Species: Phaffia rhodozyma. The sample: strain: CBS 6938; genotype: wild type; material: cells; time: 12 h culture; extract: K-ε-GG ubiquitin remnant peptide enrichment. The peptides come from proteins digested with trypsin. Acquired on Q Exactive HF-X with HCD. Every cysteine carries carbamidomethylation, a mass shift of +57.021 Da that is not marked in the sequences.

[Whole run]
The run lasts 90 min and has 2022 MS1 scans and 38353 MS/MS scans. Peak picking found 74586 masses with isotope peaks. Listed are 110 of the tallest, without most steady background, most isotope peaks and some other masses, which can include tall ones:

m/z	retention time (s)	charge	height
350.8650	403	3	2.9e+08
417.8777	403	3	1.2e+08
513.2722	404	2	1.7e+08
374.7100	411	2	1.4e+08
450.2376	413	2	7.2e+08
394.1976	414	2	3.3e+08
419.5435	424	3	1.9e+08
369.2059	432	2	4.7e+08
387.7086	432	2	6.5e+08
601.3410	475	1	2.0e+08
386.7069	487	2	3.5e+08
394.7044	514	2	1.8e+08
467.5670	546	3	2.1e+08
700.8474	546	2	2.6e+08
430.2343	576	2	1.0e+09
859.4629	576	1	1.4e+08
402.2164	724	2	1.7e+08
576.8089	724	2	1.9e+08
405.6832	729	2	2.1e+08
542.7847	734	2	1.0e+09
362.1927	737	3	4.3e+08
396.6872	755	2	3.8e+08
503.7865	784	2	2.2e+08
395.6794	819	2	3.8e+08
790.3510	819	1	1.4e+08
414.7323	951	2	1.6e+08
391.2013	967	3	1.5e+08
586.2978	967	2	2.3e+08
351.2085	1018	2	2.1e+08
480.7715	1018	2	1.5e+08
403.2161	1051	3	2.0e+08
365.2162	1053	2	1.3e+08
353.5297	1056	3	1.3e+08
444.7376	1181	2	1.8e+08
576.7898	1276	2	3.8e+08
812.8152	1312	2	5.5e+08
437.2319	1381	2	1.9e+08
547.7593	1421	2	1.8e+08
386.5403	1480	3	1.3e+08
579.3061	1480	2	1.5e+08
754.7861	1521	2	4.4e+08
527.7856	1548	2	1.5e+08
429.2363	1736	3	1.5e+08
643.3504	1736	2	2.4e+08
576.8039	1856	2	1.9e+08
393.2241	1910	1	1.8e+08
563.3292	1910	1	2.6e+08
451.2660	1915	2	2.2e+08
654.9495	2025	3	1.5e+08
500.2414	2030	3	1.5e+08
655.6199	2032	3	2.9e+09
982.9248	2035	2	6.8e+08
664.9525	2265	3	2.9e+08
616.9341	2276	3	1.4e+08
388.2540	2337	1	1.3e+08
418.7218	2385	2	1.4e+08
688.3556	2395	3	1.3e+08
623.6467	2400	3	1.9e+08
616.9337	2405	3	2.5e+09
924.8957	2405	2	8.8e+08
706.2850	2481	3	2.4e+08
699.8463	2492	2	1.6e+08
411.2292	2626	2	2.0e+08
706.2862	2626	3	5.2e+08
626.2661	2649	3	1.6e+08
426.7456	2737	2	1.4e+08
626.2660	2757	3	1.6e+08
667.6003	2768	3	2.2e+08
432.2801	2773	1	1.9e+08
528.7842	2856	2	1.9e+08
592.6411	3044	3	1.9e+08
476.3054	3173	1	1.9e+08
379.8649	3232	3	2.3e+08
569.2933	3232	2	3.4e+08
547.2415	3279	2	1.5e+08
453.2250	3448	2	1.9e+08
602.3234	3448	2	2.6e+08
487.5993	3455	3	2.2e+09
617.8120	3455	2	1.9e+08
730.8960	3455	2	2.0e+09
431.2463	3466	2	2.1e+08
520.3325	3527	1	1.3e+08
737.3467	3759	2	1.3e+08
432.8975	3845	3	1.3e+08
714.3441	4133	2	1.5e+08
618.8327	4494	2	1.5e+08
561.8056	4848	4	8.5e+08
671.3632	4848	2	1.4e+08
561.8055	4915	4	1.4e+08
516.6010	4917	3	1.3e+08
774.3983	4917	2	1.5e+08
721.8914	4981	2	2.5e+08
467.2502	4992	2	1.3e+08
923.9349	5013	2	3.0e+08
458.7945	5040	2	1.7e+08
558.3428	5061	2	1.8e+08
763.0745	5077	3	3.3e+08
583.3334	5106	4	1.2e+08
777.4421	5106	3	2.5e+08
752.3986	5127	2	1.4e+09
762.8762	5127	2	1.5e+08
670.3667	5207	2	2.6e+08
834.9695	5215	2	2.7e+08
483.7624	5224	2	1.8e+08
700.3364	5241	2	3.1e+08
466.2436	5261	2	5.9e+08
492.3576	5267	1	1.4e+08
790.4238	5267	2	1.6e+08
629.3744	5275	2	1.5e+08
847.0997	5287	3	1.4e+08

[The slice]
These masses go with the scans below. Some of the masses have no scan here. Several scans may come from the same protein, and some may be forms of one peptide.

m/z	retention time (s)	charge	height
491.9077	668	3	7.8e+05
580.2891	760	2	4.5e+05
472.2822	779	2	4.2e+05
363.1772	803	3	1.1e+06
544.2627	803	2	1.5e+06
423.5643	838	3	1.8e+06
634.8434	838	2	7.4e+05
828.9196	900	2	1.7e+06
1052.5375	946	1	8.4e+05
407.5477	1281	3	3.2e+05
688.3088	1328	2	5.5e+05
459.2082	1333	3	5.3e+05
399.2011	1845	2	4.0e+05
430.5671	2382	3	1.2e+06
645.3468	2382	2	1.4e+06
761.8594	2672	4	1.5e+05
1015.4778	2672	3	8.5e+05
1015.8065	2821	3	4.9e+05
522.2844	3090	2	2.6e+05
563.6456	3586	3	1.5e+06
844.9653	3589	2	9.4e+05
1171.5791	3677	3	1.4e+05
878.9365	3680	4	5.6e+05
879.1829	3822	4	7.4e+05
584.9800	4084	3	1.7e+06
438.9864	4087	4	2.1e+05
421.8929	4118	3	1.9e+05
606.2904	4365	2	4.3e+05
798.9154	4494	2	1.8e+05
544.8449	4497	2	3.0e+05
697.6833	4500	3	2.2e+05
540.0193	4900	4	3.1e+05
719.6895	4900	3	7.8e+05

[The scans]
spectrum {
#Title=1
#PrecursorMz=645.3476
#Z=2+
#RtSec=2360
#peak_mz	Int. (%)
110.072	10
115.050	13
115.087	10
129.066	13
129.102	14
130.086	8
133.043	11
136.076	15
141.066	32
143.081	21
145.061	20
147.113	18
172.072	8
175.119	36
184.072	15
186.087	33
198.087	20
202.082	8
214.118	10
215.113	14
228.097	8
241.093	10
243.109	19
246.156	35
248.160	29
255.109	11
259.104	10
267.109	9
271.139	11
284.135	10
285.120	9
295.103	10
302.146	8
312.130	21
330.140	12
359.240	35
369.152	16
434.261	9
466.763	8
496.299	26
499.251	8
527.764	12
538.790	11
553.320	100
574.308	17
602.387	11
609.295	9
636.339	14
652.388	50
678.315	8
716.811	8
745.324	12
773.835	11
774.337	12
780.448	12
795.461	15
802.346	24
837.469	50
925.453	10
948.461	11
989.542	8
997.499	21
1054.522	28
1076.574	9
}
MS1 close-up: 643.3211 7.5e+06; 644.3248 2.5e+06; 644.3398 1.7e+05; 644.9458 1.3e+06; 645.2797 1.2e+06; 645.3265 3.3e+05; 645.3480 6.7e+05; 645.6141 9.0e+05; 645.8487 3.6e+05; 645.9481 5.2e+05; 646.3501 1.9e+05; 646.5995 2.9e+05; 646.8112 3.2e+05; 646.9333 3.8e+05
Assignments: 248.160 [y2], 143.081 [b2], 147.113 [y1], 574.308 [y11++], 795.461 [y7], 129.102 [y1-H2O], 636.339 [precursor-H2O++], 538.790 [y10++], 214.118 [b3], 115.087 [a2], 925.453 [b10-H2O], 110.072 [Imm-H], 434.261 [y4], 1076.574 [y10], 989.542 [y9], 130.086 [y1-NH3], 466.763 [y8++]
Sequence: AAASGHTFLSVTK (confident)
Source protein: Phospho-2-dehydro-3-deoxyheptonate aldolase (A0A0F7SPP3, Phaffia rhodozyma)

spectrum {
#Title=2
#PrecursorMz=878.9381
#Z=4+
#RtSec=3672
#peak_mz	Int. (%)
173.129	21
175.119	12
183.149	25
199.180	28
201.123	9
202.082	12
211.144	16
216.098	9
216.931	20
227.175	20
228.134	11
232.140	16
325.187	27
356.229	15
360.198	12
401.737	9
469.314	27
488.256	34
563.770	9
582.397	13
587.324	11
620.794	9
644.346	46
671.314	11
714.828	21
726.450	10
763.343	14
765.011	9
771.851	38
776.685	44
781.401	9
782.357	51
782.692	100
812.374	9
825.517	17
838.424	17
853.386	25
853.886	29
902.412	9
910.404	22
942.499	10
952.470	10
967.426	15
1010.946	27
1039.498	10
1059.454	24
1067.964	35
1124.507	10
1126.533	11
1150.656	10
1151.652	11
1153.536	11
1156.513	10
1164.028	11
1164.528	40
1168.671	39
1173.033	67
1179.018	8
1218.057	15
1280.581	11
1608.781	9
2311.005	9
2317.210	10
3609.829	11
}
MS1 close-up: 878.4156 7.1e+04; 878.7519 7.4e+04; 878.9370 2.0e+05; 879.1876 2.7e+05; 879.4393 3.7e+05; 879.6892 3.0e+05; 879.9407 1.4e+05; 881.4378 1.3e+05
Assignments: 782.692 [y23+++ iso1], 1173.033 [y23++], 782.357 [y23+++], 644.346 [y7], 1164.528 [y23-NH3++], 1168.671 [b11], 771.851 [y16++], 1067.964 [y21++], 488.256 [y5], 853.886 [y17++ iso1], 199.180 [a2], 469.314 [b3], 1010.946 [y20++], 325.187 [PLN internal], 183.149 [PL-CO internal], 853.386 [y17++], 1059.454 [y21-NH3++], 910.404 [y18++], 714.828 [y15++], 227.175 [b2], 825.517 [b7], 838.424 [y9], 211.144 [PL internal], 232.140 [y2], 967.426 [y19++], 356.229 [LK[GG] internal], 763.343 [y16-NH3++], 582.397 [b4], 360.198 [y3], 202.082 [NS internal], 175.119 [y1], 671.314 [y14++], 587.324 [y6], 1280.581 [y26++], 1164.028 [y23-H2O++], 1126.533 [y12], 1151.652 [b11-H2O iso1], 228.134 [VQ internal], 1124.507 [y22++], 1039.498 [y11], 1150.656 [b11-H2O], 726.450 [b6], 952.470 [y10], 620.794 [y13++], 216.098 [QS internal], 563.770 [y12++], 781.401 [y8]
Sequence: LLK[GG]LGSVQSGAPLNSNNYNSTNSSNGHGVGAQGR (confident)
Source protein: Ribosome maturation protein SBDS, N-terminal (A0A0F7SKA2, Phaffia rhodozyma)

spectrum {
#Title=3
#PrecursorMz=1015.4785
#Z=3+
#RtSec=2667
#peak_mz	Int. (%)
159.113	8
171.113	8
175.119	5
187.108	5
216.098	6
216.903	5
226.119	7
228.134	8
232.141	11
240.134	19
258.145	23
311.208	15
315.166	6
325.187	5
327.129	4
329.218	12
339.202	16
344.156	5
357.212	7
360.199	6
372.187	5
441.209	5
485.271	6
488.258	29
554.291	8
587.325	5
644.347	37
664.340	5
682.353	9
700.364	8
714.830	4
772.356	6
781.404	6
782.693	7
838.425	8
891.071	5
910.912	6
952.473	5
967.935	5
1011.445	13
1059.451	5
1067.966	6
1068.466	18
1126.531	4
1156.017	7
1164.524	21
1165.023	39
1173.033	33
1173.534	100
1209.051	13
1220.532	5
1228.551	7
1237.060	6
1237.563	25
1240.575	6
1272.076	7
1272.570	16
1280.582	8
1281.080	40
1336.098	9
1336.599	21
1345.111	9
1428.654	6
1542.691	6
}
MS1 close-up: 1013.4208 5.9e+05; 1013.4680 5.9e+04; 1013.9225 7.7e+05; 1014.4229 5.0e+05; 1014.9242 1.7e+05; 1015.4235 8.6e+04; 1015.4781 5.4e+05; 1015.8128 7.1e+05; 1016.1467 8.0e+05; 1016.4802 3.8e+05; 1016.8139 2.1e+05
Relative to scan 2, the neutral mass is about 468.31 Da lighter. Shared peaks include scan 2's y8, y9, y10, y12, y15++, y21++, y23++ and y26++. Moved by the same mass: that scan's b6 to 258.145 (b3 here), b7 to 357.212 (b4 here), b11 to 700.364 (b8 here).
Assignments: 1165.023 [y23-NH3++ iso1], 644.347 [y7], 1173.033 [y23++], 488.258 [y5], 258.145 [b3], 1336.599 [y27-NH3++ iso1], 1164.524 [y23-NH3++], 240.134 [b3-H2O], 1272.570 [y26-NH3++ iso1], 339.202 [b4-H2O], 329.218 [a4], 232.141 [y2], 1336.098 [y27-NH3++], 682.353 [b8-H2O], 159.113 [SV-CO internal], 228.134 [VQ internal], 700.364 [b8], 1280.582 [y26++], 838.425 [y9], 171.113 [b2], 554.291 [b6-H2O], 1272.076 [y26-NH3++], 357.212 [b4], 1228.551 [y25-NH3++], 226.119 [GAP internal], 1428.654 [y15], 1237.060 [y25++], 1240.575 [y13], 216.098 [QS internal], 781.404 [y8], 1067.966 [y21++], 360.199 [y3], 485.271 [b5], 1542.691 [y16], 315.166 [SVQ internal], 587.325 [y6], 175.119 [y1], 952.473 [y10], 372.187 [GSVQ internal], 344.156 [QSGA internal], 1059.451 [y21-NH3++], 325.187 [PLN internal], 187.108 [SV internal], 1126.531 [y12], 714.830 [y15++]
Sequence: LGSVQSGAPLNSNNYNSTNSSNGHGVGAQGR (confident)
Source protein: Ribosome maturation protein SBDS, N-terminal (A0A0F7SKA2, Phaffia rhodozyma)

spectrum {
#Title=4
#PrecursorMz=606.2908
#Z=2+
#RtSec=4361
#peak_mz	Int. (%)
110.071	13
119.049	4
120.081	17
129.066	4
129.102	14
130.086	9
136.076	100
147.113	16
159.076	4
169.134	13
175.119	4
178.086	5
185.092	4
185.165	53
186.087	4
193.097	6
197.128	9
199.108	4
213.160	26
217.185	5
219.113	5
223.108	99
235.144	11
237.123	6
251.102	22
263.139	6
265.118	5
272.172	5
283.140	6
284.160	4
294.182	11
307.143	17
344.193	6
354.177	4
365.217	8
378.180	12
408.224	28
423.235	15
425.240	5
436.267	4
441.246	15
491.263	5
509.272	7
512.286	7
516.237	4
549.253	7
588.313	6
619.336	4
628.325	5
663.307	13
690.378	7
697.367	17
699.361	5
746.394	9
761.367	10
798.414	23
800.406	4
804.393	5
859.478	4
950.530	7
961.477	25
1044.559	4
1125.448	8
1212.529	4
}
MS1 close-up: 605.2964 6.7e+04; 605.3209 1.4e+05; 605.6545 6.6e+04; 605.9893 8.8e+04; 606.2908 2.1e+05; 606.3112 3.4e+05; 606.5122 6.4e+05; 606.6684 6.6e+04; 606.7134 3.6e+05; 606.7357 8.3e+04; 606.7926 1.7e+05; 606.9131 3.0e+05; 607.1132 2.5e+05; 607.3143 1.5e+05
Assignments: 136.076 [Imm-Y], 223.108 [a2], 961.477 [y8], 798.414 [y7], 251.102 [b2], 120.081 [Imm-F], 697.367 [y6], 147.113 [y1], 129.102 [y1-H2O], 294.182 [y2], 130.086 [y1-NH3], 365.217 [y3], 512.286 [y4], 237.123 [YT-CO internal], 219.113 [FA internal], 265.118 [YT internal], 186.087 [GQ internal], 159.076 [TG internal]
Sequence: SYYTGQFAFK (confident)
Source protein: E3 ubiquitin-protein ligase (A0A0F7SSK6, Phaffia rhodozyma)

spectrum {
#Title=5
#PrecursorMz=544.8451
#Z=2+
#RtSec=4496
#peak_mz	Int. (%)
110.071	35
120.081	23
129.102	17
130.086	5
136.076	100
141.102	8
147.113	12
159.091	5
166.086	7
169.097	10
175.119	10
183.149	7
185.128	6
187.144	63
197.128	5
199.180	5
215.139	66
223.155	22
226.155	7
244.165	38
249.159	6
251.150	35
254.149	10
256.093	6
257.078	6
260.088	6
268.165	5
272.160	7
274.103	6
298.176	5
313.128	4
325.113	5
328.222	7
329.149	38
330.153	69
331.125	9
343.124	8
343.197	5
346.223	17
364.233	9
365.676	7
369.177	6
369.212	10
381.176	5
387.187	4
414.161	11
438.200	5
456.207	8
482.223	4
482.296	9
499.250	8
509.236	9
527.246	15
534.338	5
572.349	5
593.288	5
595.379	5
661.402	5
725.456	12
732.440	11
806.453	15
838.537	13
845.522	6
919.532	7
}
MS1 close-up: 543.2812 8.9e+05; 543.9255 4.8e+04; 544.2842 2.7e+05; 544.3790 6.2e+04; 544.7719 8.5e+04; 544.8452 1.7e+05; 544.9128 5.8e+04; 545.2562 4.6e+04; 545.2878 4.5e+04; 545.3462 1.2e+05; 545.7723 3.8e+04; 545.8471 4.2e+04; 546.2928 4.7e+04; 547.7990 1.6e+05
Assignments: 244.165 [y2], 251.150 [b2], 110.071 [Imm-H], 223.155 [a2], 346.223 [b3-H2O], 129.102 [y1-H2O], 838.537 [y8], 725.456 [y7], 147.113 [y1], 732.440 [b7], 369.212 [PSLA internal], 254.149 [SLA-H2O internal], 482.296 [PSLAL internal], 364.233 [b3], 272.160 [SLA internal], 226.155 [y2-H2O], 845.522 [b8], 661.402 [b6], 298.176 [LPS internal], 130.086 [y1-NH3]
Sequence: HLLPSLALPK (confident)
Source protein: Bifunctional lycopene cyclase/phytoene synthase (crtYB, Q7Z859, Phaffia rhodozyma)

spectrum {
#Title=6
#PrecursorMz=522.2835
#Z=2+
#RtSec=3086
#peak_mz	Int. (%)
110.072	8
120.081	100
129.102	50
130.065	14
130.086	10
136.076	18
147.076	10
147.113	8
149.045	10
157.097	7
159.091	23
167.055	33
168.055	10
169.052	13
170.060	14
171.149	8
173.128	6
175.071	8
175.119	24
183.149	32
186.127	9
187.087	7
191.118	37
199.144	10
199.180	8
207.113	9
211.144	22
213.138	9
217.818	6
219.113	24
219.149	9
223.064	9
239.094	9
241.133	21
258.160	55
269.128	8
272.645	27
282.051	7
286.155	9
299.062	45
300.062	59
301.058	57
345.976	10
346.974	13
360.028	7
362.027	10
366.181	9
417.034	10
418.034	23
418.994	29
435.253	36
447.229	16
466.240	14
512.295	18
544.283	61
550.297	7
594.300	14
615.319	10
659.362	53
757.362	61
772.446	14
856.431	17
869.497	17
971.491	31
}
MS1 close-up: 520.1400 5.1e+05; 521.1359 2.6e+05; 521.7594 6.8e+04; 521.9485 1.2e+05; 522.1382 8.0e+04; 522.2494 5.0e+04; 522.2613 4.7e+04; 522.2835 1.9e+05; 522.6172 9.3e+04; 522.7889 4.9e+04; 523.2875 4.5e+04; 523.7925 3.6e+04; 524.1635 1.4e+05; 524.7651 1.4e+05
Assignments: 120.081 [Imm-F], 659.362 [y5], 435.253 [y7++], 175.119 [y1], 512.295 [y4], 869.497 [y7], 772.446 [y6], 147.076 [a2], 110.072 [Imm-H], 175.071 [b2]
Sequence: SSPLFSHLR (confident)
Source protein: E3 ubiquitin-protein ligase (A0A0F7SSK6, Phaffia rhodozyma)

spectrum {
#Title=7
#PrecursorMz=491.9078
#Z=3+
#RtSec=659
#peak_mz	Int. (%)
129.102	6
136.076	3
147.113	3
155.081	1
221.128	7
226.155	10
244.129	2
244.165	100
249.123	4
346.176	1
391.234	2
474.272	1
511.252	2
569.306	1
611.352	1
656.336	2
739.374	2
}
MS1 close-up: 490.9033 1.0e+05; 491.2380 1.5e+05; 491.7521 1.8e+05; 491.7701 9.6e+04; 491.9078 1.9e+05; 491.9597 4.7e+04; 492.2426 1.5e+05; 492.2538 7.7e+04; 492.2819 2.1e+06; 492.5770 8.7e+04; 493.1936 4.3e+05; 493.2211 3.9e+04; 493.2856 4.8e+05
Assignments: 129.102 [y1-H2O], 136.076 [Imm-Y], 147.113 [y1], 656.336 [y6], 569.306 [y5]
Sequence: GSNKGPNYSADHVK (tentative)
Source protein: Phospho-2-dehydro-3-deoxyheptonate aldolase (A0A0F7SPP3, Phaffia rhodozyma), if the peptide is right

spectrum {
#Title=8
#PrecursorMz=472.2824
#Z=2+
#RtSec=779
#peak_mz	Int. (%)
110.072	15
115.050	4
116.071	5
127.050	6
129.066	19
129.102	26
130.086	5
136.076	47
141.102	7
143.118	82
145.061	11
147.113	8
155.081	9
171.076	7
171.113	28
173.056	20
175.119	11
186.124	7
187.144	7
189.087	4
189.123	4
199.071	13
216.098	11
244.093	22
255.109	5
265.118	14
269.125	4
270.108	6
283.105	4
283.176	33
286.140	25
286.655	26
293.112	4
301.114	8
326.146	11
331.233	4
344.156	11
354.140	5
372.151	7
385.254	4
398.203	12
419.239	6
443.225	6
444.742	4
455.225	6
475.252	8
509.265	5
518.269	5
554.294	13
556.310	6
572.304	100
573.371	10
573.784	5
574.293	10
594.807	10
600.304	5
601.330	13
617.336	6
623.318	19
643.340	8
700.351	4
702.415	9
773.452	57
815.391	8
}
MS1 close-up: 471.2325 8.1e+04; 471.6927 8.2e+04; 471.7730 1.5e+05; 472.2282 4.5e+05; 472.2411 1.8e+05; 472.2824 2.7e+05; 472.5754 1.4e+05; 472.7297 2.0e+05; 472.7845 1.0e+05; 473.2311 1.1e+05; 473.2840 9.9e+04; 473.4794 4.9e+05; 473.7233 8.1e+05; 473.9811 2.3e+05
Assignments: 143.118 [a2], 773.452 [y6], 171.113 [b2], 129.102 [y1-H2O], 573.371 [y4], 702.415 [y5], 147.113 [y1], 443.225 [AEK[GG] internal], 556.310 [AEK[GG]L internal], 130.086 [y1-NH3], 331.233 [y3]
Sequence: AVAEK[GG]LAK (confident)
Source protein: Phospho-2-dehydro-3-deoxyheptonate aldolase (A0A0F7SPP3, Phaffia rhodozyma)

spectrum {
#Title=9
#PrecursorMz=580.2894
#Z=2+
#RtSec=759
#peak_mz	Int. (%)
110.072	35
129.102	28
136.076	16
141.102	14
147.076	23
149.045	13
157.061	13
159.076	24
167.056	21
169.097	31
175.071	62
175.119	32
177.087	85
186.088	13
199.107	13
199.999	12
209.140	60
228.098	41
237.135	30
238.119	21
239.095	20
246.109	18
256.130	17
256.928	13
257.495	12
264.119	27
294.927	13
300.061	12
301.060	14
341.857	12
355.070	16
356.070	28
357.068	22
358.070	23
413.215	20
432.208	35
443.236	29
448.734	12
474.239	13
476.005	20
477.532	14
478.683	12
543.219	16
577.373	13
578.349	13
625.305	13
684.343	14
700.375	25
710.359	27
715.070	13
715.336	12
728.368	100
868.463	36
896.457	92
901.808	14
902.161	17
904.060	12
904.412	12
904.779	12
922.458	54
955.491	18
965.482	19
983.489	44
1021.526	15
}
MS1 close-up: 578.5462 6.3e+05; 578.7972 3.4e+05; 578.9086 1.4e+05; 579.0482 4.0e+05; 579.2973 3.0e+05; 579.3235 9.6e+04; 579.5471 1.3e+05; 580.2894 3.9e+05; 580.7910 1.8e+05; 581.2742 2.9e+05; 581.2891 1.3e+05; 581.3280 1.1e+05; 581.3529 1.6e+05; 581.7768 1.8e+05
Assignments: 728.368 [b7], 896.457 [b9], 177.087 [y2], 983.489 [b10], 868.463 [a9], 432.208 [y5], 443.236 [b4], 710.359 [b7-H2O], 264.119 [y3], 700.375 [a7], 159.076 [y2-H2O], 238.119 [PAS-H2O internal], 413.215 [b8++], 965.482 [b10-H2O], 955.491 [a10], 246.109 [y3-H2O], 256.130 [PAS internal], 186.088 [b2], 448.734 [b9++]
Sequence: ANTRPSTPASSA (confident)
Source protein: Phospho-2-dehydro-3-deoxyheptonate aldolase (A0A0F7SPP3, Phaffia rhodozyma)

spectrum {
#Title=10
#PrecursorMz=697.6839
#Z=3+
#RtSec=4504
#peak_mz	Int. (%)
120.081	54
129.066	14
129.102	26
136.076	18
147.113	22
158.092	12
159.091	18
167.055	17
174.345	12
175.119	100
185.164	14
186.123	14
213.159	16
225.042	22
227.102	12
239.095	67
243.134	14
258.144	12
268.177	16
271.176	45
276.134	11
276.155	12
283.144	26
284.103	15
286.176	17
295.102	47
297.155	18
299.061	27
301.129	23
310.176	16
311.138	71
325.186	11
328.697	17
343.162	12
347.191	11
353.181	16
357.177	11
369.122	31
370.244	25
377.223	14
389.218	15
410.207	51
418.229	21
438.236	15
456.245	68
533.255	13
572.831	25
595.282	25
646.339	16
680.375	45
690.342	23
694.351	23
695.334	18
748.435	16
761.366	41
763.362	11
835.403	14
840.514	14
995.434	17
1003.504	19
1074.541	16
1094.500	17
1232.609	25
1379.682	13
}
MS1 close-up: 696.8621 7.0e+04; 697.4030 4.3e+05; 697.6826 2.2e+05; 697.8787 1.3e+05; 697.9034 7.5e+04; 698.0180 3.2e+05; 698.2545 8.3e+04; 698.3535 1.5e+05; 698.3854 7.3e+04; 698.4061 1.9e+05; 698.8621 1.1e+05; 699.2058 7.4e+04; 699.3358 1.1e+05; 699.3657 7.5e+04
Assignments: 456.245 [LENV internal], 120.081 [Imm-F], 761.366 [y7], 129.102 [y1-H2O], 1232.609 [y11], 595.282 [b5-H2O], 690.342 [y12++], 694.351 [b6-H2O], 147.113 [y1], 418.229 [y4], 1003.504 [y8], 695.334 [b6-NH3], 646.339 [y6], 1074.541 [y9], 353.181 [b3-NH3], 1379.682 [y12], 533.255 [y5], 276.155 [y2], 258.144 [y2-H2O], 343.162 [ENV internal], 357.177 [LEN internal], 347.191 [y3]
Sequence: QQLENVFGTAK[GG]DIDAAEK (confident)
Source protein: Ribosome maturation protein SBDS, N-terminal (A0A0F7SKA2, Phaffia rhodozyma)

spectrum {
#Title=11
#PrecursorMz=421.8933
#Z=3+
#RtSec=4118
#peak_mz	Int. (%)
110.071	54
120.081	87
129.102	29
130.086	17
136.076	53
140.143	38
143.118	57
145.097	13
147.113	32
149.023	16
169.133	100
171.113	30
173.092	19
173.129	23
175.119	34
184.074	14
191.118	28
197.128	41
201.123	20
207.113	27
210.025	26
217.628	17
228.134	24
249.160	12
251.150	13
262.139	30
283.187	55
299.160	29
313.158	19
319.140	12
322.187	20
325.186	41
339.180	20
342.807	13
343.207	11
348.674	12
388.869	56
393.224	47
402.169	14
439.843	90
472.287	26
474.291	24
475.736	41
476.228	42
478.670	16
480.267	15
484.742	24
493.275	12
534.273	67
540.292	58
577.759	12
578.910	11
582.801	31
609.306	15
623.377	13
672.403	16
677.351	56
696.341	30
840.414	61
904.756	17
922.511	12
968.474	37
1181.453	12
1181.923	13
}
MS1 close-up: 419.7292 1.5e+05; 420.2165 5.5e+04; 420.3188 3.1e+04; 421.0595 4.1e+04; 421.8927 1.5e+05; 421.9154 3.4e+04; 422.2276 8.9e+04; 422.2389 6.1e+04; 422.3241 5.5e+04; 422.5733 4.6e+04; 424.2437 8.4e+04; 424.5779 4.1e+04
Assignments: 169.133 [a2], 120.081 [Imm-F], 534.273 [y8++], 840.414 [y6], 540.292 [y4], 677.351 [y5], 388.869 [y9+++], 110.071 [Imm-H], 136.076 [Imm-Y], 393.224 [y3], 476.228 [y7-NH3++], 197.128 [b2], 325.186 [PVQ internal], 968.474 [y7], 175.119 [y1], 582.801 [y9++], 262.139 [y4-NH3++], 228.134 [VQ internal], 484.742 [y7++], 339.180 [y5++], 322.187 [y2]
Sequence: VPVQYHFAFR (confident)
Source protein: Bifunctional lycopene cyclase/phytoene synthase (crtYB, Q7Z859, Phaffia rhodozyma)

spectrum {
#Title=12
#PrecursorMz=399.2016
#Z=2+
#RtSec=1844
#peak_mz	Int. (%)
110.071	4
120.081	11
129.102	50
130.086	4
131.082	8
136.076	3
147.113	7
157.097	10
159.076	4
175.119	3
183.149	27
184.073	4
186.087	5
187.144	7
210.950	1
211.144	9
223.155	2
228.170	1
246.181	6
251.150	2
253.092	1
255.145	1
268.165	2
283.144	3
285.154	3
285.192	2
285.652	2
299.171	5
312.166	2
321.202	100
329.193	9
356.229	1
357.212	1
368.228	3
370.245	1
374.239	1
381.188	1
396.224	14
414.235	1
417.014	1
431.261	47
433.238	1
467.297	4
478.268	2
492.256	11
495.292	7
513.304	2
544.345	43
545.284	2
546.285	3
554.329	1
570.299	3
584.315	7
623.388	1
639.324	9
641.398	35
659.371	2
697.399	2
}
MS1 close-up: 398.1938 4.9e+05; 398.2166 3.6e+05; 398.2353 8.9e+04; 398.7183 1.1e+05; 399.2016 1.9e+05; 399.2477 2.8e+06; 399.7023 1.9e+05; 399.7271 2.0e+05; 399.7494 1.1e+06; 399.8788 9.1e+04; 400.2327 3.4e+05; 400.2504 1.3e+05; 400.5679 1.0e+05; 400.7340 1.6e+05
Assignments: 492.256 [y4], 120.081 [Imm-F], 639.324 [y5], 329.193 [y3], 131.082 [a2], 159.076 [b2], 175.119 [y1], 136.076 [Imm-Y], 312.166 [y3-NH3], 255.145 [y2-NH3]
Sequence: SAFYGPR (fairly confident)
Source protein: E3 ubiquitin-protein ligase (A0A0F7SSK6, Phaffia rhodozyma)

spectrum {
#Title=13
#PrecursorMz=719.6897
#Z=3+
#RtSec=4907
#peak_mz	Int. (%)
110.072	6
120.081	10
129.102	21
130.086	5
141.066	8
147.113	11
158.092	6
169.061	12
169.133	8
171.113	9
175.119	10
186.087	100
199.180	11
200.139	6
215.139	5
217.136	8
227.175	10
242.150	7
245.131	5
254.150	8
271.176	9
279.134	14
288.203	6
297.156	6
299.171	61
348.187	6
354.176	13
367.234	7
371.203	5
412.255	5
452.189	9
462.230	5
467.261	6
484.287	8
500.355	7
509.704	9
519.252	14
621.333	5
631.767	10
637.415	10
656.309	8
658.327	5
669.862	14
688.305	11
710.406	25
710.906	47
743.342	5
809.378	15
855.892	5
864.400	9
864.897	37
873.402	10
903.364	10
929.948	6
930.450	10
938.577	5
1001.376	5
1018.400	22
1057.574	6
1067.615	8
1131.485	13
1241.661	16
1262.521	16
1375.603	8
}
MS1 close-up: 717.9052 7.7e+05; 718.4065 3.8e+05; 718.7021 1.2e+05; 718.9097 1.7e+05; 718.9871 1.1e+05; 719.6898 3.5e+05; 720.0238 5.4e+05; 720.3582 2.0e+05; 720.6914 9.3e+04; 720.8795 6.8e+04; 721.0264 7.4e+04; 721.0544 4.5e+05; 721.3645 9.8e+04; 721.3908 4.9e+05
Assignments: 186.087 [b2], 299.171 [b3], 864.897 [y14-NH3++], 1018.400 [y9], 129.102 [y1-H2O], 1262.521 [y11], 809.378 [y13++], 519.252 [y5], 1131.485 [y10], 169.061 [b2-NH3], 688.305 [y12++], 147.113 [y1], 199.180 [LI-CO internal], 930.450 [y15++ iso1], 631.767 [y11++], 227.175 [LI internal], 873.402 [y14++], 903.364 [y8], 864.400 [y14-H2O++], 509.704 [y9++], 452.189 [y8++], 271.176 [a3], 484.287 [IQK[GG] internal], 656.309 [y6], 217.136 [LM-CO internal], 1375.603 [y12], 242.150 [IQ internal], 348.187 [y3], 110.072 [Imm-H], 929.948 [y15++], 158.092 [a2], 412.255 [b4], 462.230 [y4], 371.203 [QK[GG] internal], 1001.376 [y9-NH3], 130.086 [y1-NH3], 743.342 [y7], 245.131 [LM internal]
Sequence: ANLIQK[GG]LMIDCSHGNSNK (confident)
Source protein: Phospho-2-dehydro-3-deoxyheptonate aldolase (A0A0F7SPP3, Phaffia rhodozyma)

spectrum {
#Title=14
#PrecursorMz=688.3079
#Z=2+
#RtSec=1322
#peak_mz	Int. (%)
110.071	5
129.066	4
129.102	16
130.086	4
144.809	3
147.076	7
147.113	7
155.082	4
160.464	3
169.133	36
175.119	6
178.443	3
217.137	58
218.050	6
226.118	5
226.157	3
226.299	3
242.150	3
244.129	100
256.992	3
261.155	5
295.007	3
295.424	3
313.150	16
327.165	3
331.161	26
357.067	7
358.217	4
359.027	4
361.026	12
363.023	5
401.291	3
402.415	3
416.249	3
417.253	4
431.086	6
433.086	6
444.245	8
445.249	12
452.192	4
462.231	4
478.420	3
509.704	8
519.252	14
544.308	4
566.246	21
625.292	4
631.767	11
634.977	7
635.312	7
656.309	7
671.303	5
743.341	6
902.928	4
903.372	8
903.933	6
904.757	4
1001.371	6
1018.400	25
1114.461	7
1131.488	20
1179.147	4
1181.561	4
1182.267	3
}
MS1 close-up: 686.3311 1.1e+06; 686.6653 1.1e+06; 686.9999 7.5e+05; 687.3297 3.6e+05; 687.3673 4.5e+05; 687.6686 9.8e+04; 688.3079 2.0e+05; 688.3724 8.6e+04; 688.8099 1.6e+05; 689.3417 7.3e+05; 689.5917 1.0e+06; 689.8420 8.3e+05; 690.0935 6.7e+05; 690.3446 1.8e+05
Compared with scan 13, this peptide measures about 781.45 Da lighter. Shared peaks include that scan's y6, y7, y8, y8++, y9, y9++, y10 and y11++.
Assignments: 244.129 [y2-NH3], 217.137 [a2], 331.161 [y3-NH3], 1018.400 [y9], 566.246 [y10++], 1131.488 [y10], 129.102 [y1-H2O], 519.252 [y5], 631.767 [y11++], 509.704 [y9++], 903.372 [y8], 147.113 [y1], 656.309 [y6], 1114.461 [y10-NH3], 743.341 [y7], 1001.371 [y9-NH3], 110.071 [Imm-H], 261.155 [y2], 130.086 [y1-NH3], 452.192 [y8++], 462.231 [y4], 358.217 [b3]
Sequence: LMIDCSHGNSNK (confident)
Source protein: Phospho-2-dehydro-3-deoxyheptonate aldolase (A0A0F7SPP3, Phaffia rhodozyma)

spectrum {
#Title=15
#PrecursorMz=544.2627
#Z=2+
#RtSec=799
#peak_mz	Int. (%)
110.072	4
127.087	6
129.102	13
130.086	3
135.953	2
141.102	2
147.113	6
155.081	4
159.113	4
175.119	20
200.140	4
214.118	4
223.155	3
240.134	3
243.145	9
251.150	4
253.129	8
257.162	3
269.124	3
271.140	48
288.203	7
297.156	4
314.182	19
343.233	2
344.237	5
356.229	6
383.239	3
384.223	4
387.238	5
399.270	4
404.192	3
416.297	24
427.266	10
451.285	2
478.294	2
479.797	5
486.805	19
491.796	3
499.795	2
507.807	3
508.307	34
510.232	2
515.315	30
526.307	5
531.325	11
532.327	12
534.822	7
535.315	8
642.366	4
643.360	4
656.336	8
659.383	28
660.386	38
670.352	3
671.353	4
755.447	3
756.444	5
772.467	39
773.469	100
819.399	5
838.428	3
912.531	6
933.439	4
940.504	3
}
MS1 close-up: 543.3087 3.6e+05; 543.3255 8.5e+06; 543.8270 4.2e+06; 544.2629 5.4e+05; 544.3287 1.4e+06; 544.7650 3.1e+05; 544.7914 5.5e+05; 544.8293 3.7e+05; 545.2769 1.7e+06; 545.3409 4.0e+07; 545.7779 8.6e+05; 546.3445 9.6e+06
Assignments: 129.102 [y1-H2O], 656.336 [y6], 127.087 [a2], 147.113 [y1], 819.399 [y7], 110.072 [Imm-H], 933.439 [y8], 155.081 [b2], 130.086 [y1-NH3], 383.239 [y3], 269.124 [b3]
Sequence: GPNYSADHVK (fairly confident)
Source protein: Phospho-2-dehydro-3-deoxyheptonate aldolase (A0A0F7SPP3, Phaffia rhodozyma)

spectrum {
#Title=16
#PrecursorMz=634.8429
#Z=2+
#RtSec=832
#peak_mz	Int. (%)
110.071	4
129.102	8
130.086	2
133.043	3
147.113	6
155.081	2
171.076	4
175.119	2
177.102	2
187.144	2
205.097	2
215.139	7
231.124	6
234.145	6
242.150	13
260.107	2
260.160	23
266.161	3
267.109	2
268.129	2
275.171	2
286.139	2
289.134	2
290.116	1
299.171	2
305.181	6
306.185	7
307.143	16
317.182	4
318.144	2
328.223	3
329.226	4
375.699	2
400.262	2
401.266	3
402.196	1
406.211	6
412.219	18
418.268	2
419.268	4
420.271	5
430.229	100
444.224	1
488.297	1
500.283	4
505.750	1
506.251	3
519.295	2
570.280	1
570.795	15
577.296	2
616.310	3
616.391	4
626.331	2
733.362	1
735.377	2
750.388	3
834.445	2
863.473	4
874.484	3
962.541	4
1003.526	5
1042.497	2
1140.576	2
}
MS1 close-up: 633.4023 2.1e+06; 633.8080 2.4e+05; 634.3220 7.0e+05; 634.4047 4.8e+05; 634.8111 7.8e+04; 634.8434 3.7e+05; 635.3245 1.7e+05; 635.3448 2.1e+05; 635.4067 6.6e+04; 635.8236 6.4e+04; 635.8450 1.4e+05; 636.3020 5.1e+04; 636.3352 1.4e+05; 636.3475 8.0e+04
Assignments: 307.143 [y2], 570.795 [y9++], 129.102 [y1-H2O], 406.211 [y3], 147.113 [y1], 1003.526 [y8], 110.071 [Imm-H], 962.541 [b8], 863.473 [b7], 133.043 [Imm-C(cam)], 874.484 [y7], 750.388 [b6], 266.161 [b2], 519.295 [y4], 1140.576 [y9], 130.086 [y1-NH3], 289.134 [y2-H2O], 375.699 [b6++], 626.331 [precursor-NH3++], 733.362 [b6-NH3], 290.116 [y2-NH3]
Sequence: KHENQIIVCK (confident)
Source protein: Phospho-2-dehydro-3-deoxyheptonate aldolase (A0A0F7SPP3, Phaffia rhodozyma)

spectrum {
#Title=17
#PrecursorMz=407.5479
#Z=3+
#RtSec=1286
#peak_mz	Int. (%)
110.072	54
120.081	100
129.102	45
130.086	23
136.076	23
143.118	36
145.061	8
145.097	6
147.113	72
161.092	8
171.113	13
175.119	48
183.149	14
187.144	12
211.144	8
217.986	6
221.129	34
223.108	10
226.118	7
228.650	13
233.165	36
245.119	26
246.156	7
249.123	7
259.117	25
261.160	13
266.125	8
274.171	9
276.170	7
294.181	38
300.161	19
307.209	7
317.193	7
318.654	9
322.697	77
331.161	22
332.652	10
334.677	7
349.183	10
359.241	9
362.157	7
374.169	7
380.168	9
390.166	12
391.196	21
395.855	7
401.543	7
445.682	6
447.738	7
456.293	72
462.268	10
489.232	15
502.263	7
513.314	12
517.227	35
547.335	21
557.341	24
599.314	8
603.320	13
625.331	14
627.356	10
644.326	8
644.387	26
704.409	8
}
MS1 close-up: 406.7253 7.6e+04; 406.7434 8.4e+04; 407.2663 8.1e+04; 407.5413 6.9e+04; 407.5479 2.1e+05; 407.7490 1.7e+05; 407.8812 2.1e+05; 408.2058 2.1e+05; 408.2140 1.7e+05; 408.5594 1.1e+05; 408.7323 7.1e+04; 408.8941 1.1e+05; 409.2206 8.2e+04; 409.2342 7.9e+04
Assignments: 120.081 [Imm-F], 456.293 [y4], 110.072 [Imm-H], 175.119 [y1], 517.227 [b4], 259.117 [b4++], 557.341 [y5], 489.232 [a4], 228.650 [y4++], 332.652 [b5++], 359.241 [y3], 380.168 [b3], 266.125 [b2], 704.409 [y6], 362.157 [b3-H2O], 401.543 [precursor-H2O+++], 246.156 [y2], 374.169 [b6-H2O++]
Sequence: HQNHFTPLAR (confident)
Source protein: E3 ubiquitin-protein ligase (A0A0F7SSK6, Phaffia rhodozyma)

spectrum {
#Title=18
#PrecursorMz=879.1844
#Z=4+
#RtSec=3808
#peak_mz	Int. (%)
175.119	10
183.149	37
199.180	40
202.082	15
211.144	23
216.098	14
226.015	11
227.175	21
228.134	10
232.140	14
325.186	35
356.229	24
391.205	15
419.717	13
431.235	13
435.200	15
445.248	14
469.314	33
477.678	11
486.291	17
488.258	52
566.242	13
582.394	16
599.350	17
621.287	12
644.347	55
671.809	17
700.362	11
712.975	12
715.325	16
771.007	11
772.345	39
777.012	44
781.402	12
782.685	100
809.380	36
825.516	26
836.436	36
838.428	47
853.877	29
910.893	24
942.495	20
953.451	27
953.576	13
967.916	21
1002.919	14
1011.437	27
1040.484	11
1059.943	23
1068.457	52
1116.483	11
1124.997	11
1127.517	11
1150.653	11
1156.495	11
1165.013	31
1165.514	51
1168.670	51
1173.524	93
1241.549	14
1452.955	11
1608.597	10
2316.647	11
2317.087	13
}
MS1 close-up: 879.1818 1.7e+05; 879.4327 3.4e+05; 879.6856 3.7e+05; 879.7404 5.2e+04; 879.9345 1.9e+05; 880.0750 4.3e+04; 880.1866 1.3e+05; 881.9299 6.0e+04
Against scan 2, this peptide measures about 0.99 Da heavier. Shared peaks include scan 2's b7, b11, y1, y2, y5, y7, y8 and y9. Shifted by that mass, divided by the ion's charge: scan 2's y10 to 953.451, y11 to 1040.484, y12 to 1127.517, y13++ to 621.287, y14++ to 671.809.
Assignments: 782.685 [y23+++], 1173.524 [y23++], 644.347 [y7], 488.258 [y5], 1068.457 [y21++], 1165.514 [y23-NH3++ iso1], 1168.670 [b11], 838.428 [y9], 199.180 [a2], 772.345 [y16++], 183.149 [PL-CO internal], 325.186 [PLN internal], 469.314 [b3], 1165.013 [y23-NH3++], 853.877 [y17++], 953.451 [y10], 1011.437 [y20++], 825.516 [b7], 356.229 [LK[GG] internal], 910.893 [y18++], 211.144 [PL internal], 1059.943 [y21-NH3++], 227.175 [b2], 967.916 [y19++], 671.809 [y14++], 715.325 [y15++], 582.394 [b4], 391.205 [y8++], 202.082 [NS internal], 232.140 [y2], 1241.549 [y13], 216.098 [QS internal], 1002.919 [y20-NH3++], 419.717 [y9++], 431.235 [y4], 953.576 [b8], 781.402 [y8], 621.287 [y13++], 1127.517 [y12], 1124.997 [y22++], 1116.483 [y22-NH3++], 1150.653 [b11-H2O], 1040.484 [y11], 175.119 [y1], 228.134 [VQ internal]
Sequence: LLK[GG]LGSVQSGAPLNSNNYNSTNSSN[Deamidated]GHGVGAQGR (fairly confident)
Source protein: Ribosome maturation protein SBDS, N-terminal (A0A0F7SKA2, Phaffia rhodozyma)

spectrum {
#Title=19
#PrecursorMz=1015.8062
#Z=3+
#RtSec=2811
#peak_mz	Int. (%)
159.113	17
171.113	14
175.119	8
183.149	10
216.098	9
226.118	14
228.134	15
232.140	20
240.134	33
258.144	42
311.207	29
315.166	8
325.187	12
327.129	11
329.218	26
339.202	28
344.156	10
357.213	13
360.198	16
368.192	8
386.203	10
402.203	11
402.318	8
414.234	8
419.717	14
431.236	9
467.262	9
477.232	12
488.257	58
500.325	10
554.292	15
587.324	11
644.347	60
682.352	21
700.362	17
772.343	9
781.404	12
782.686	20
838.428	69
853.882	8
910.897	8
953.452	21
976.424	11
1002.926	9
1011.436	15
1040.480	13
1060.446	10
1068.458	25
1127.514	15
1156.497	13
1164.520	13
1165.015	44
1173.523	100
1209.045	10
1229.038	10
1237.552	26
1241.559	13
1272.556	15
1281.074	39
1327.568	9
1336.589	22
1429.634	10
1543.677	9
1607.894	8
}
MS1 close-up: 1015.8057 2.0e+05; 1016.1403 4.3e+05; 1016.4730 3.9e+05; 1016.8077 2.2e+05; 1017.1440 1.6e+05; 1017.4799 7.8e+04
Compared with scan 3, this peptide measures about 0.98 Da heavier. The peaks in common include that scan's y1, y2, y3, y5, y6, y7, y8 and y9. Moved by the same mass: scan 3's y10 to 953.452, y12 to 1127.514, y13 to 1241.559, y15 to 1429.634, y16 to 1543.677.
Assignments: 1173.523 [y23++], 838.428 [y9], 644.347 [y7], 488.257 [y5], 1165.015 [y23-NH3++], 258.144 [b3], 1281.074 [y26++], 240.134 [b3-H2O], 339.202 [b4-H2O], 1237.552 [y25++], 329.218 [a4], 1068.458 [y21++], 1336.589 [y27-NH3++], 953.452 [y10], 682.352 [b8-H2O], 232.140 [y2], 700.362 [b8], 360.198 [y3], 1011.436 [y20++], 1272.556 [y26-NH3++], 554.292 [b6-H2O], 228.134 [VQ internal], 1127.514 [y12], 226.118 [GAP internal], 171.113 [b2], 419.717 [y9++], 1241.559 [y13], 357.213 [b4], 1164.520 [y23-H2O++], 1040.480 [y11], 781.404 [y8], 477.232 [y10++], 325.187 [PLN internal], 587.324 [y6], 1429.634 [y15], 344.156 [QSGA internal], 1209.045 [y24++], 1229.038 [y25-NH3++], 216.098 [QS internal], 772.343 [y16++], 467.262 [b5-H2O], 431.236 [y4], 1543.677 [y16], 1002.926 [y20-NH3++], 175.119 [y1], 315.166 [SVQ internal], 853.882 [y17++], 910.897 [y18++]
Sequence: LGSVQSGAPLNSNNYNSTNSSN[Deamidated]GHGVGAQGR (confident)
Source protein: Ribosome maturation protein SBDS, N-terminal (A0A0F7SKA2, Phaffia rhodozyma)

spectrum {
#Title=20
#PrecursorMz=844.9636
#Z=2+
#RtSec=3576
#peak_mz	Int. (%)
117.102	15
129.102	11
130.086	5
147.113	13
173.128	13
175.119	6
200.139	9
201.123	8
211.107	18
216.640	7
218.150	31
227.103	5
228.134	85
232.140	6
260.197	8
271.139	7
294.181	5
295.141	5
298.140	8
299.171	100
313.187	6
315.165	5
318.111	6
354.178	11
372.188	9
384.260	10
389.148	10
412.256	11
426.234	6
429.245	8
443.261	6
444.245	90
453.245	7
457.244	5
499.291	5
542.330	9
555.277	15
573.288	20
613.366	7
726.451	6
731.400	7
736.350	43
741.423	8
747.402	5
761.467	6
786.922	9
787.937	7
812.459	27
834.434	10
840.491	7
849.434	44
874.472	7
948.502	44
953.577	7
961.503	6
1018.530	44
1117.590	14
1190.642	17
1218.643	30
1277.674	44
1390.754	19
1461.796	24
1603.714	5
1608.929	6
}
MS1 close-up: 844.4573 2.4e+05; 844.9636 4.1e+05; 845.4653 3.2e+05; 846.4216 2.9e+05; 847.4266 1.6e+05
Assignments: 299.171 [b3], 444.245 [y4], 228.134 [b2], 849.434 [y7], 948.502 [y8], 1277.674 [y10], 736.350 [y6], 218.150 [y2], 1461.796 [y12], 573.288 [y5], 1390.754 [y11], 211.107 [b2-NH3], 1190.642 [y9], 555.277 [y5-H2O], 147.113 [y1], 129.102 [y1-H2O], 412.256 [b4], 384.260 [a4], 786.922 [y13-NH3++], 542.330 [LSK[GG]V internal], 200.139 [a2], 429.245 [SK[GG]V internal], 298.140 [PEA internal], 741.423 [b6], 201.123 [y2-NH3], 840.491 [b7], 731.400 [y12++], 953.577 [b8], 443.261 [LSK[GG] internal], 426.234 [y4-H2O], 313.187 [QAL internal], 130.086 [y1-NH3], 227.103 [EP internal], 499.291 [b5]
Sequence: VQALSK[GG]VIYEPEAK (confident)
Source protein: Ribosome maturation protein SBDS, N-terminal (A0A0F7SKA2, Phaffia rhodozyma)

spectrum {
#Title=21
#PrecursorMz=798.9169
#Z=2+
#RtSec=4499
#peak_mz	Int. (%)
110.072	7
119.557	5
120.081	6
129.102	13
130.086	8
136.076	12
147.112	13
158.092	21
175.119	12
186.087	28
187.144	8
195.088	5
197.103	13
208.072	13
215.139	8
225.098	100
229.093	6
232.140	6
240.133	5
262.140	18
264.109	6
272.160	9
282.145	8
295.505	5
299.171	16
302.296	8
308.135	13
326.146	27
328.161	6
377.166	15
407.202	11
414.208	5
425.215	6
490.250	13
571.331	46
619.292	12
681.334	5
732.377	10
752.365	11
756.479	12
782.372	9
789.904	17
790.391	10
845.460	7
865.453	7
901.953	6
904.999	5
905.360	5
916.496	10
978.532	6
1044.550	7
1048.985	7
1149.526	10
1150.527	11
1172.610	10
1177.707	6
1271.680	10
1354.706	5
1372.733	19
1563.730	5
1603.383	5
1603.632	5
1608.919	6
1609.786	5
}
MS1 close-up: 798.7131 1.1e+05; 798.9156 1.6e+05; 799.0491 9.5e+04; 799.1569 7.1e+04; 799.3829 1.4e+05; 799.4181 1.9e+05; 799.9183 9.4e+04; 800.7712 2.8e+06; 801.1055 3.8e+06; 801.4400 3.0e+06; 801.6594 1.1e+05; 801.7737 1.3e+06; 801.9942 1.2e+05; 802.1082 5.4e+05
Assignments: 225.098 [b2], 326.146 [b3], 1372.733 [y12], 262.140 [y2], 789.904 [precursor-H2O++], 377.166 [y3], 197.103 [a2], 308.135 [b3-H2O], 129.102 [y1-H2O], 147.112 [y1], 490.250 [y4], 619.292 [y5], 752.365 [b7], 407.202 [b4-H2O], 732.377 [y6], 1271.680 [y11], 1172.610 [y10], 916.496 [y8], 130.086 [y1-NH3], 845.460 [y7], 865.453 [b8], 110.072 [Imm-H], 1044.550 [y9], 978.532 [b9], 328.161 [QQA internal], 425.215 [b4], 1354.706 [y12-H2O], 681.334 [b6]
Sequence: SHTVQQALLELDDK (confident)
Source protein: Phospho-2-dehydro-3-deoxyheptonate aldolase (A0A0F7SPP3, Phaffia rhodozyma)

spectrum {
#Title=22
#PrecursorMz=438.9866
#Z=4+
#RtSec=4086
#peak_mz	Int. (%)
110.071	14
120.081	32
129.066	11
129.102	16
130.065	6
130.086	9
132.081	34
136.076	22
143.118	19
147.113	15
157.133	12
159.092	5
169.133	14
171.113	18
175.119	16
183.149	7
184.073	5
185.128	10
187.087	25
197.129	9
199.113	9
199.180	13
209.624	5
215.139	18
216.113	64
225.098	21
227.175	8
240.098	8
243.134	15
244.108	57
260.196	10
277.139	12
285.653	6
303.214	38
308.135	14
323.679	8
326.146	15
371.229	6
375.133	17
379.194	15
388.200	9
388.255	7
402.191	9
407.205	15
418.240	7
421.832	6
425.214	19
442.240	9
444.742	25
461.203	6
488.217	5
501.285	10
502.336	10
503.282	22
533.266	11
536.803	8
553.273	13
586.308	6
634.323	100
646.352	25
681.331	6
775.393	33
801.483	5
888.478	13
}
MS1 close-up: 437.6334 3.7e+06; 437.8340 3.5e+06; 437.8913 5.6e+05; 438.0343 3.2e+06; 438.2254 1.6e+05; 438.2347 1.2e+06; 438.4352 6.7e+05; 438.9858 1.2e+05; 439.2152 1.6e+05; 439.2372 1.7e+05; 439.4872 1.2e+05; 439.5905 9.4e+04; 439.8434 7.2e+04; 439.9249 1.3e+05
Against scan 21, this peptide measures about 156.10 Da heavier. Recurring here: that scan's b2, b3, b4 and b6. Moved by the same mass: that scan's y1 to 303.214 (y2 here), y2 to 418.240 (y3 here), y3 to 533.266 (y4 here), y4 to 646.352 (y5 here), y5 to 775.393 (y6 here).
Assignments: 303.214 [y2], 775.393 [y6], 646.352 [y5], 444.742 [y7++], 225.098 [b2], 425.214 [b4], 175.119 [y1], 379.194 [y6-H2O++], 407.205 [b4-H2O], 326.146 [b3], 308.135 [b3-H2O], 110.071 [Imm-H], 888.478 [y7], 553.273 [b5], 277.139 [b5++], 533.266 [y4], 501.285 [y8++], 388.200 [y6++], 536.803 [y9++], 323.679 [y5++], 418.240 [y3], 681.331 [b6], 209.624 [y3++]
Sequence: SHTVQQALLELDDKR (confident)
Source protein: Phospho-2-dehydro-3-deoxyheptonate aldolase (A0A0F7SPP3, Phaffia rhodozyma)

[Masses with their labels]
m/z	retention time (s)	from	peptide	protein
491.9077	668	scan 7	GSNKGPNYSADHVK (uncertain)	Phospho-2-dehydro-3-deoxyheptonate aldolase (A0A0F7SPP3), if the peptide is right
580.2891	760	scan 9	ANTRPSTPASSA	Phospho-2-dehydro-3-deoxyheptonate aldolase (A0A0F7SPP3)
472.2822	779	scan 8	AVAEK[GG]LAK	Phospho-2-dehydro-3-deoxyheptonate aldolase (A0A0F7SPP3)
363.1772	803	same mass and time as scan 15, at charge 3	GPNYSADHVK	Phospho-2-dehydro-3-deoxyheptonate aldolase (A0A0F7SPP3)
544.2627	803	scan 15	GPNYSADHVK	Phospho-2-dehydro-3-deoxyheptonate aldolase (A0A0F7SPP3)
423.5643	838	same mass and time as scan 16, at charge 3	KHENQIIVCK	Phospho-2-dehydro-3-deoxyheptonate aldolase (A0A0F7SPP3)
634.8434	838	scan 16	KHENQIIVCK	Phospho-2-dehydro-3-deoxyheptonate aldolase (A0A0F7SPP3)
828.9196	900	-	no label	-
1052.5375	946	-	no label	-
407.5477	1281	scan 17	HQNHFTPLAR	E3 ubiquitin-protein ligase (A0A0F7SSK6)
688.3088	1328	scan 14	LMIDCSHGNSNK	Phospho-2-dehydro-3-deoxyheptonate aldolase (A0A0F7SPP3)
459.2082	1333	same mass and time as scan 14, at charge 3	LMIDCSHGNSNK	Phospho-2-dehydro-3-deoxyheptonate aldolase (A0A0F7SPP3)
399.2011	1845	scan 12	SAFYGPR	E3 ubiquitin-protein ligase (A0A0F7SSK6)
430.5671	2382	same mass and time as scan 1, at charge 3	AAASGHTFLSVTK	Phospho-2-dehydro-3-deoxyheptonate aldolase (A0A0F7SPP3)
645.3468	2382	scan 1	AAASGHTFLSVTK	Phospho-2-dehydro-3-deoxyheptonate aldolase (A0A0F7SPP3)
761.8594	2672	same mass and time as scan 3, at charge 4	LGSVQSGAPLNSNNYNSTNSSNGHGVGAQGR	Ribosome maturation protein SBDS, N-terminal (A0A0F7SKA2)
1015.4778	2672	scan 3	LGSVQSGAPLNSNNYNSTNSSNGHGVGAQGR	Ribosome maturation protein SBDS, N-terminal (A0A0F7SKA2)
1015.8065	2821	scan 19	LGSVQSGAPLNSNNYNSTNSSN[Deamidated]GHGVGAQGR	Ribosome maturation protein SBDS, N-terminal (A0A0F7SKA2)
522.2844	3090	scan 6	SSPLFSHLR	E3 ubiquitin-protein ligase (A0A0F7SSK6)
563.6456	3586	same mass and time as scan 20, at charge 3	VQALSK[GG]VIYEPEAK	Ribosome maturation protein SBDS, N-terminal (A0A0F7SKA2)
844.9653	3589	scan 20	VQALSK[GG]VIYEPEAK	Ribosome maturation protein SBDS, N-terminal (A0A0F7SKA2)
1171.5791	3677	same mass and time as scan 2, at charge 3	LLK[GG]LGSVQSGAPLNSNNYNSTNSSNGHGVGAQGR	Ribosome maturation protein SBDS, N-terminal (A0A0F7SKA2)
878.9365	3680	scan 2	LLK[GG]LGSVQSGAPLNSNNYNSTNSSNGHGVGAQGR	Ribosome maturation protein SBDS, N-terminal (A0A0F7SKA2)
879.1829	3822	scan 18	LLK[GG]LGSVQSGAPLNSNNYNSTNSSN[Deamidated]GHGVGAQGR	Ribosome maturation protein SBDS, N-terminal (A0A0F7SKA2)
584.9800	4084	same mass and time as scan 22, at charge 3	SHTVQQALLELDDKR	Phospho-2-dehydro-3-deoxyheptonate aldolase (A0A0F7SPP3)
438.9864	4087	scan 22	SHTVQQALLELDDKR	Phospho-2-dehydro-3-deoxyheptonate aldolase (A0A0F7SPP3)
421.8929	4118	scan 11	VPVQYHFAFR	crtYB
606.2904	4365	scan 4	SYYTGQFAFK	E3 ubiquitin-protein ligase (A0A0F7SSK6)
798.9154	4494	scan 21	SHTVQQALLELDDK	Phospho-2-dehydro-3-deoxyheptonate aldolase (A0A0F7SPP3)
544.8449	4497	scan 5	HLLPSLALPK	crtYB
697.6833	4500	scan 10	QQLENVFGTAK[GG]DIDAAEK	Ribosome maturation protein SBDS, N-terminal (A0A0F7SKA2)
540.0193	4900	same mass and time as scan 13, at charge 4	ANLIQK[GG]LMIDCSHGNSNK	Phospho-2-dehydro-3-deoxyheptonate aldolase (A0A0F7SPP3)
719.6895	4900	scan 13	ANLIQK[GG]LMIDCSHGNSNK	Phospho-2-dehydro-3-deoxyheptonate aldolase (A0A0F7SPP3)

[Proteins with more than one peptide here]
- Scans 1, 8, 9, 13, 14, 15, 16, 21 and 22: 9 peptides of Phospho-2-dehydro-3-deoxyheptonate aldolase (A0A0F7SPP3, Phaffia rhodozyma). These scans cover residues 6-20, 213-225, 250-295 and 373-384 of its 384 residues. Scan 7 may belong here too.
- Scans 2, 3, 10, 18, 19 and 20: 4 peptides of Ribosome maturation protein SBDS, N-terminal (A0A0F7SKA2, Phaffia rhodozyma). These scans cover residues 2-15 and 67-118 of its 118 residues.
- Scans 4, 6, 12 and 17: 4 peptides of E3 ubiquitin-protein ligase (A0A0F7SSK6, Phaffia rhodozyma). These scans cover residues 31-40, 518-527, 551-559 and 1690-1696 of its 1865 residues.
- Scans 5 and 11: 2 peptides of Bifunctional lycopene cyclase/phytoene synthase (crtYB, Q7Z859, Phaffia rhodozyma). These scans cover residues 104-113 and 416-425 of its 673 residues.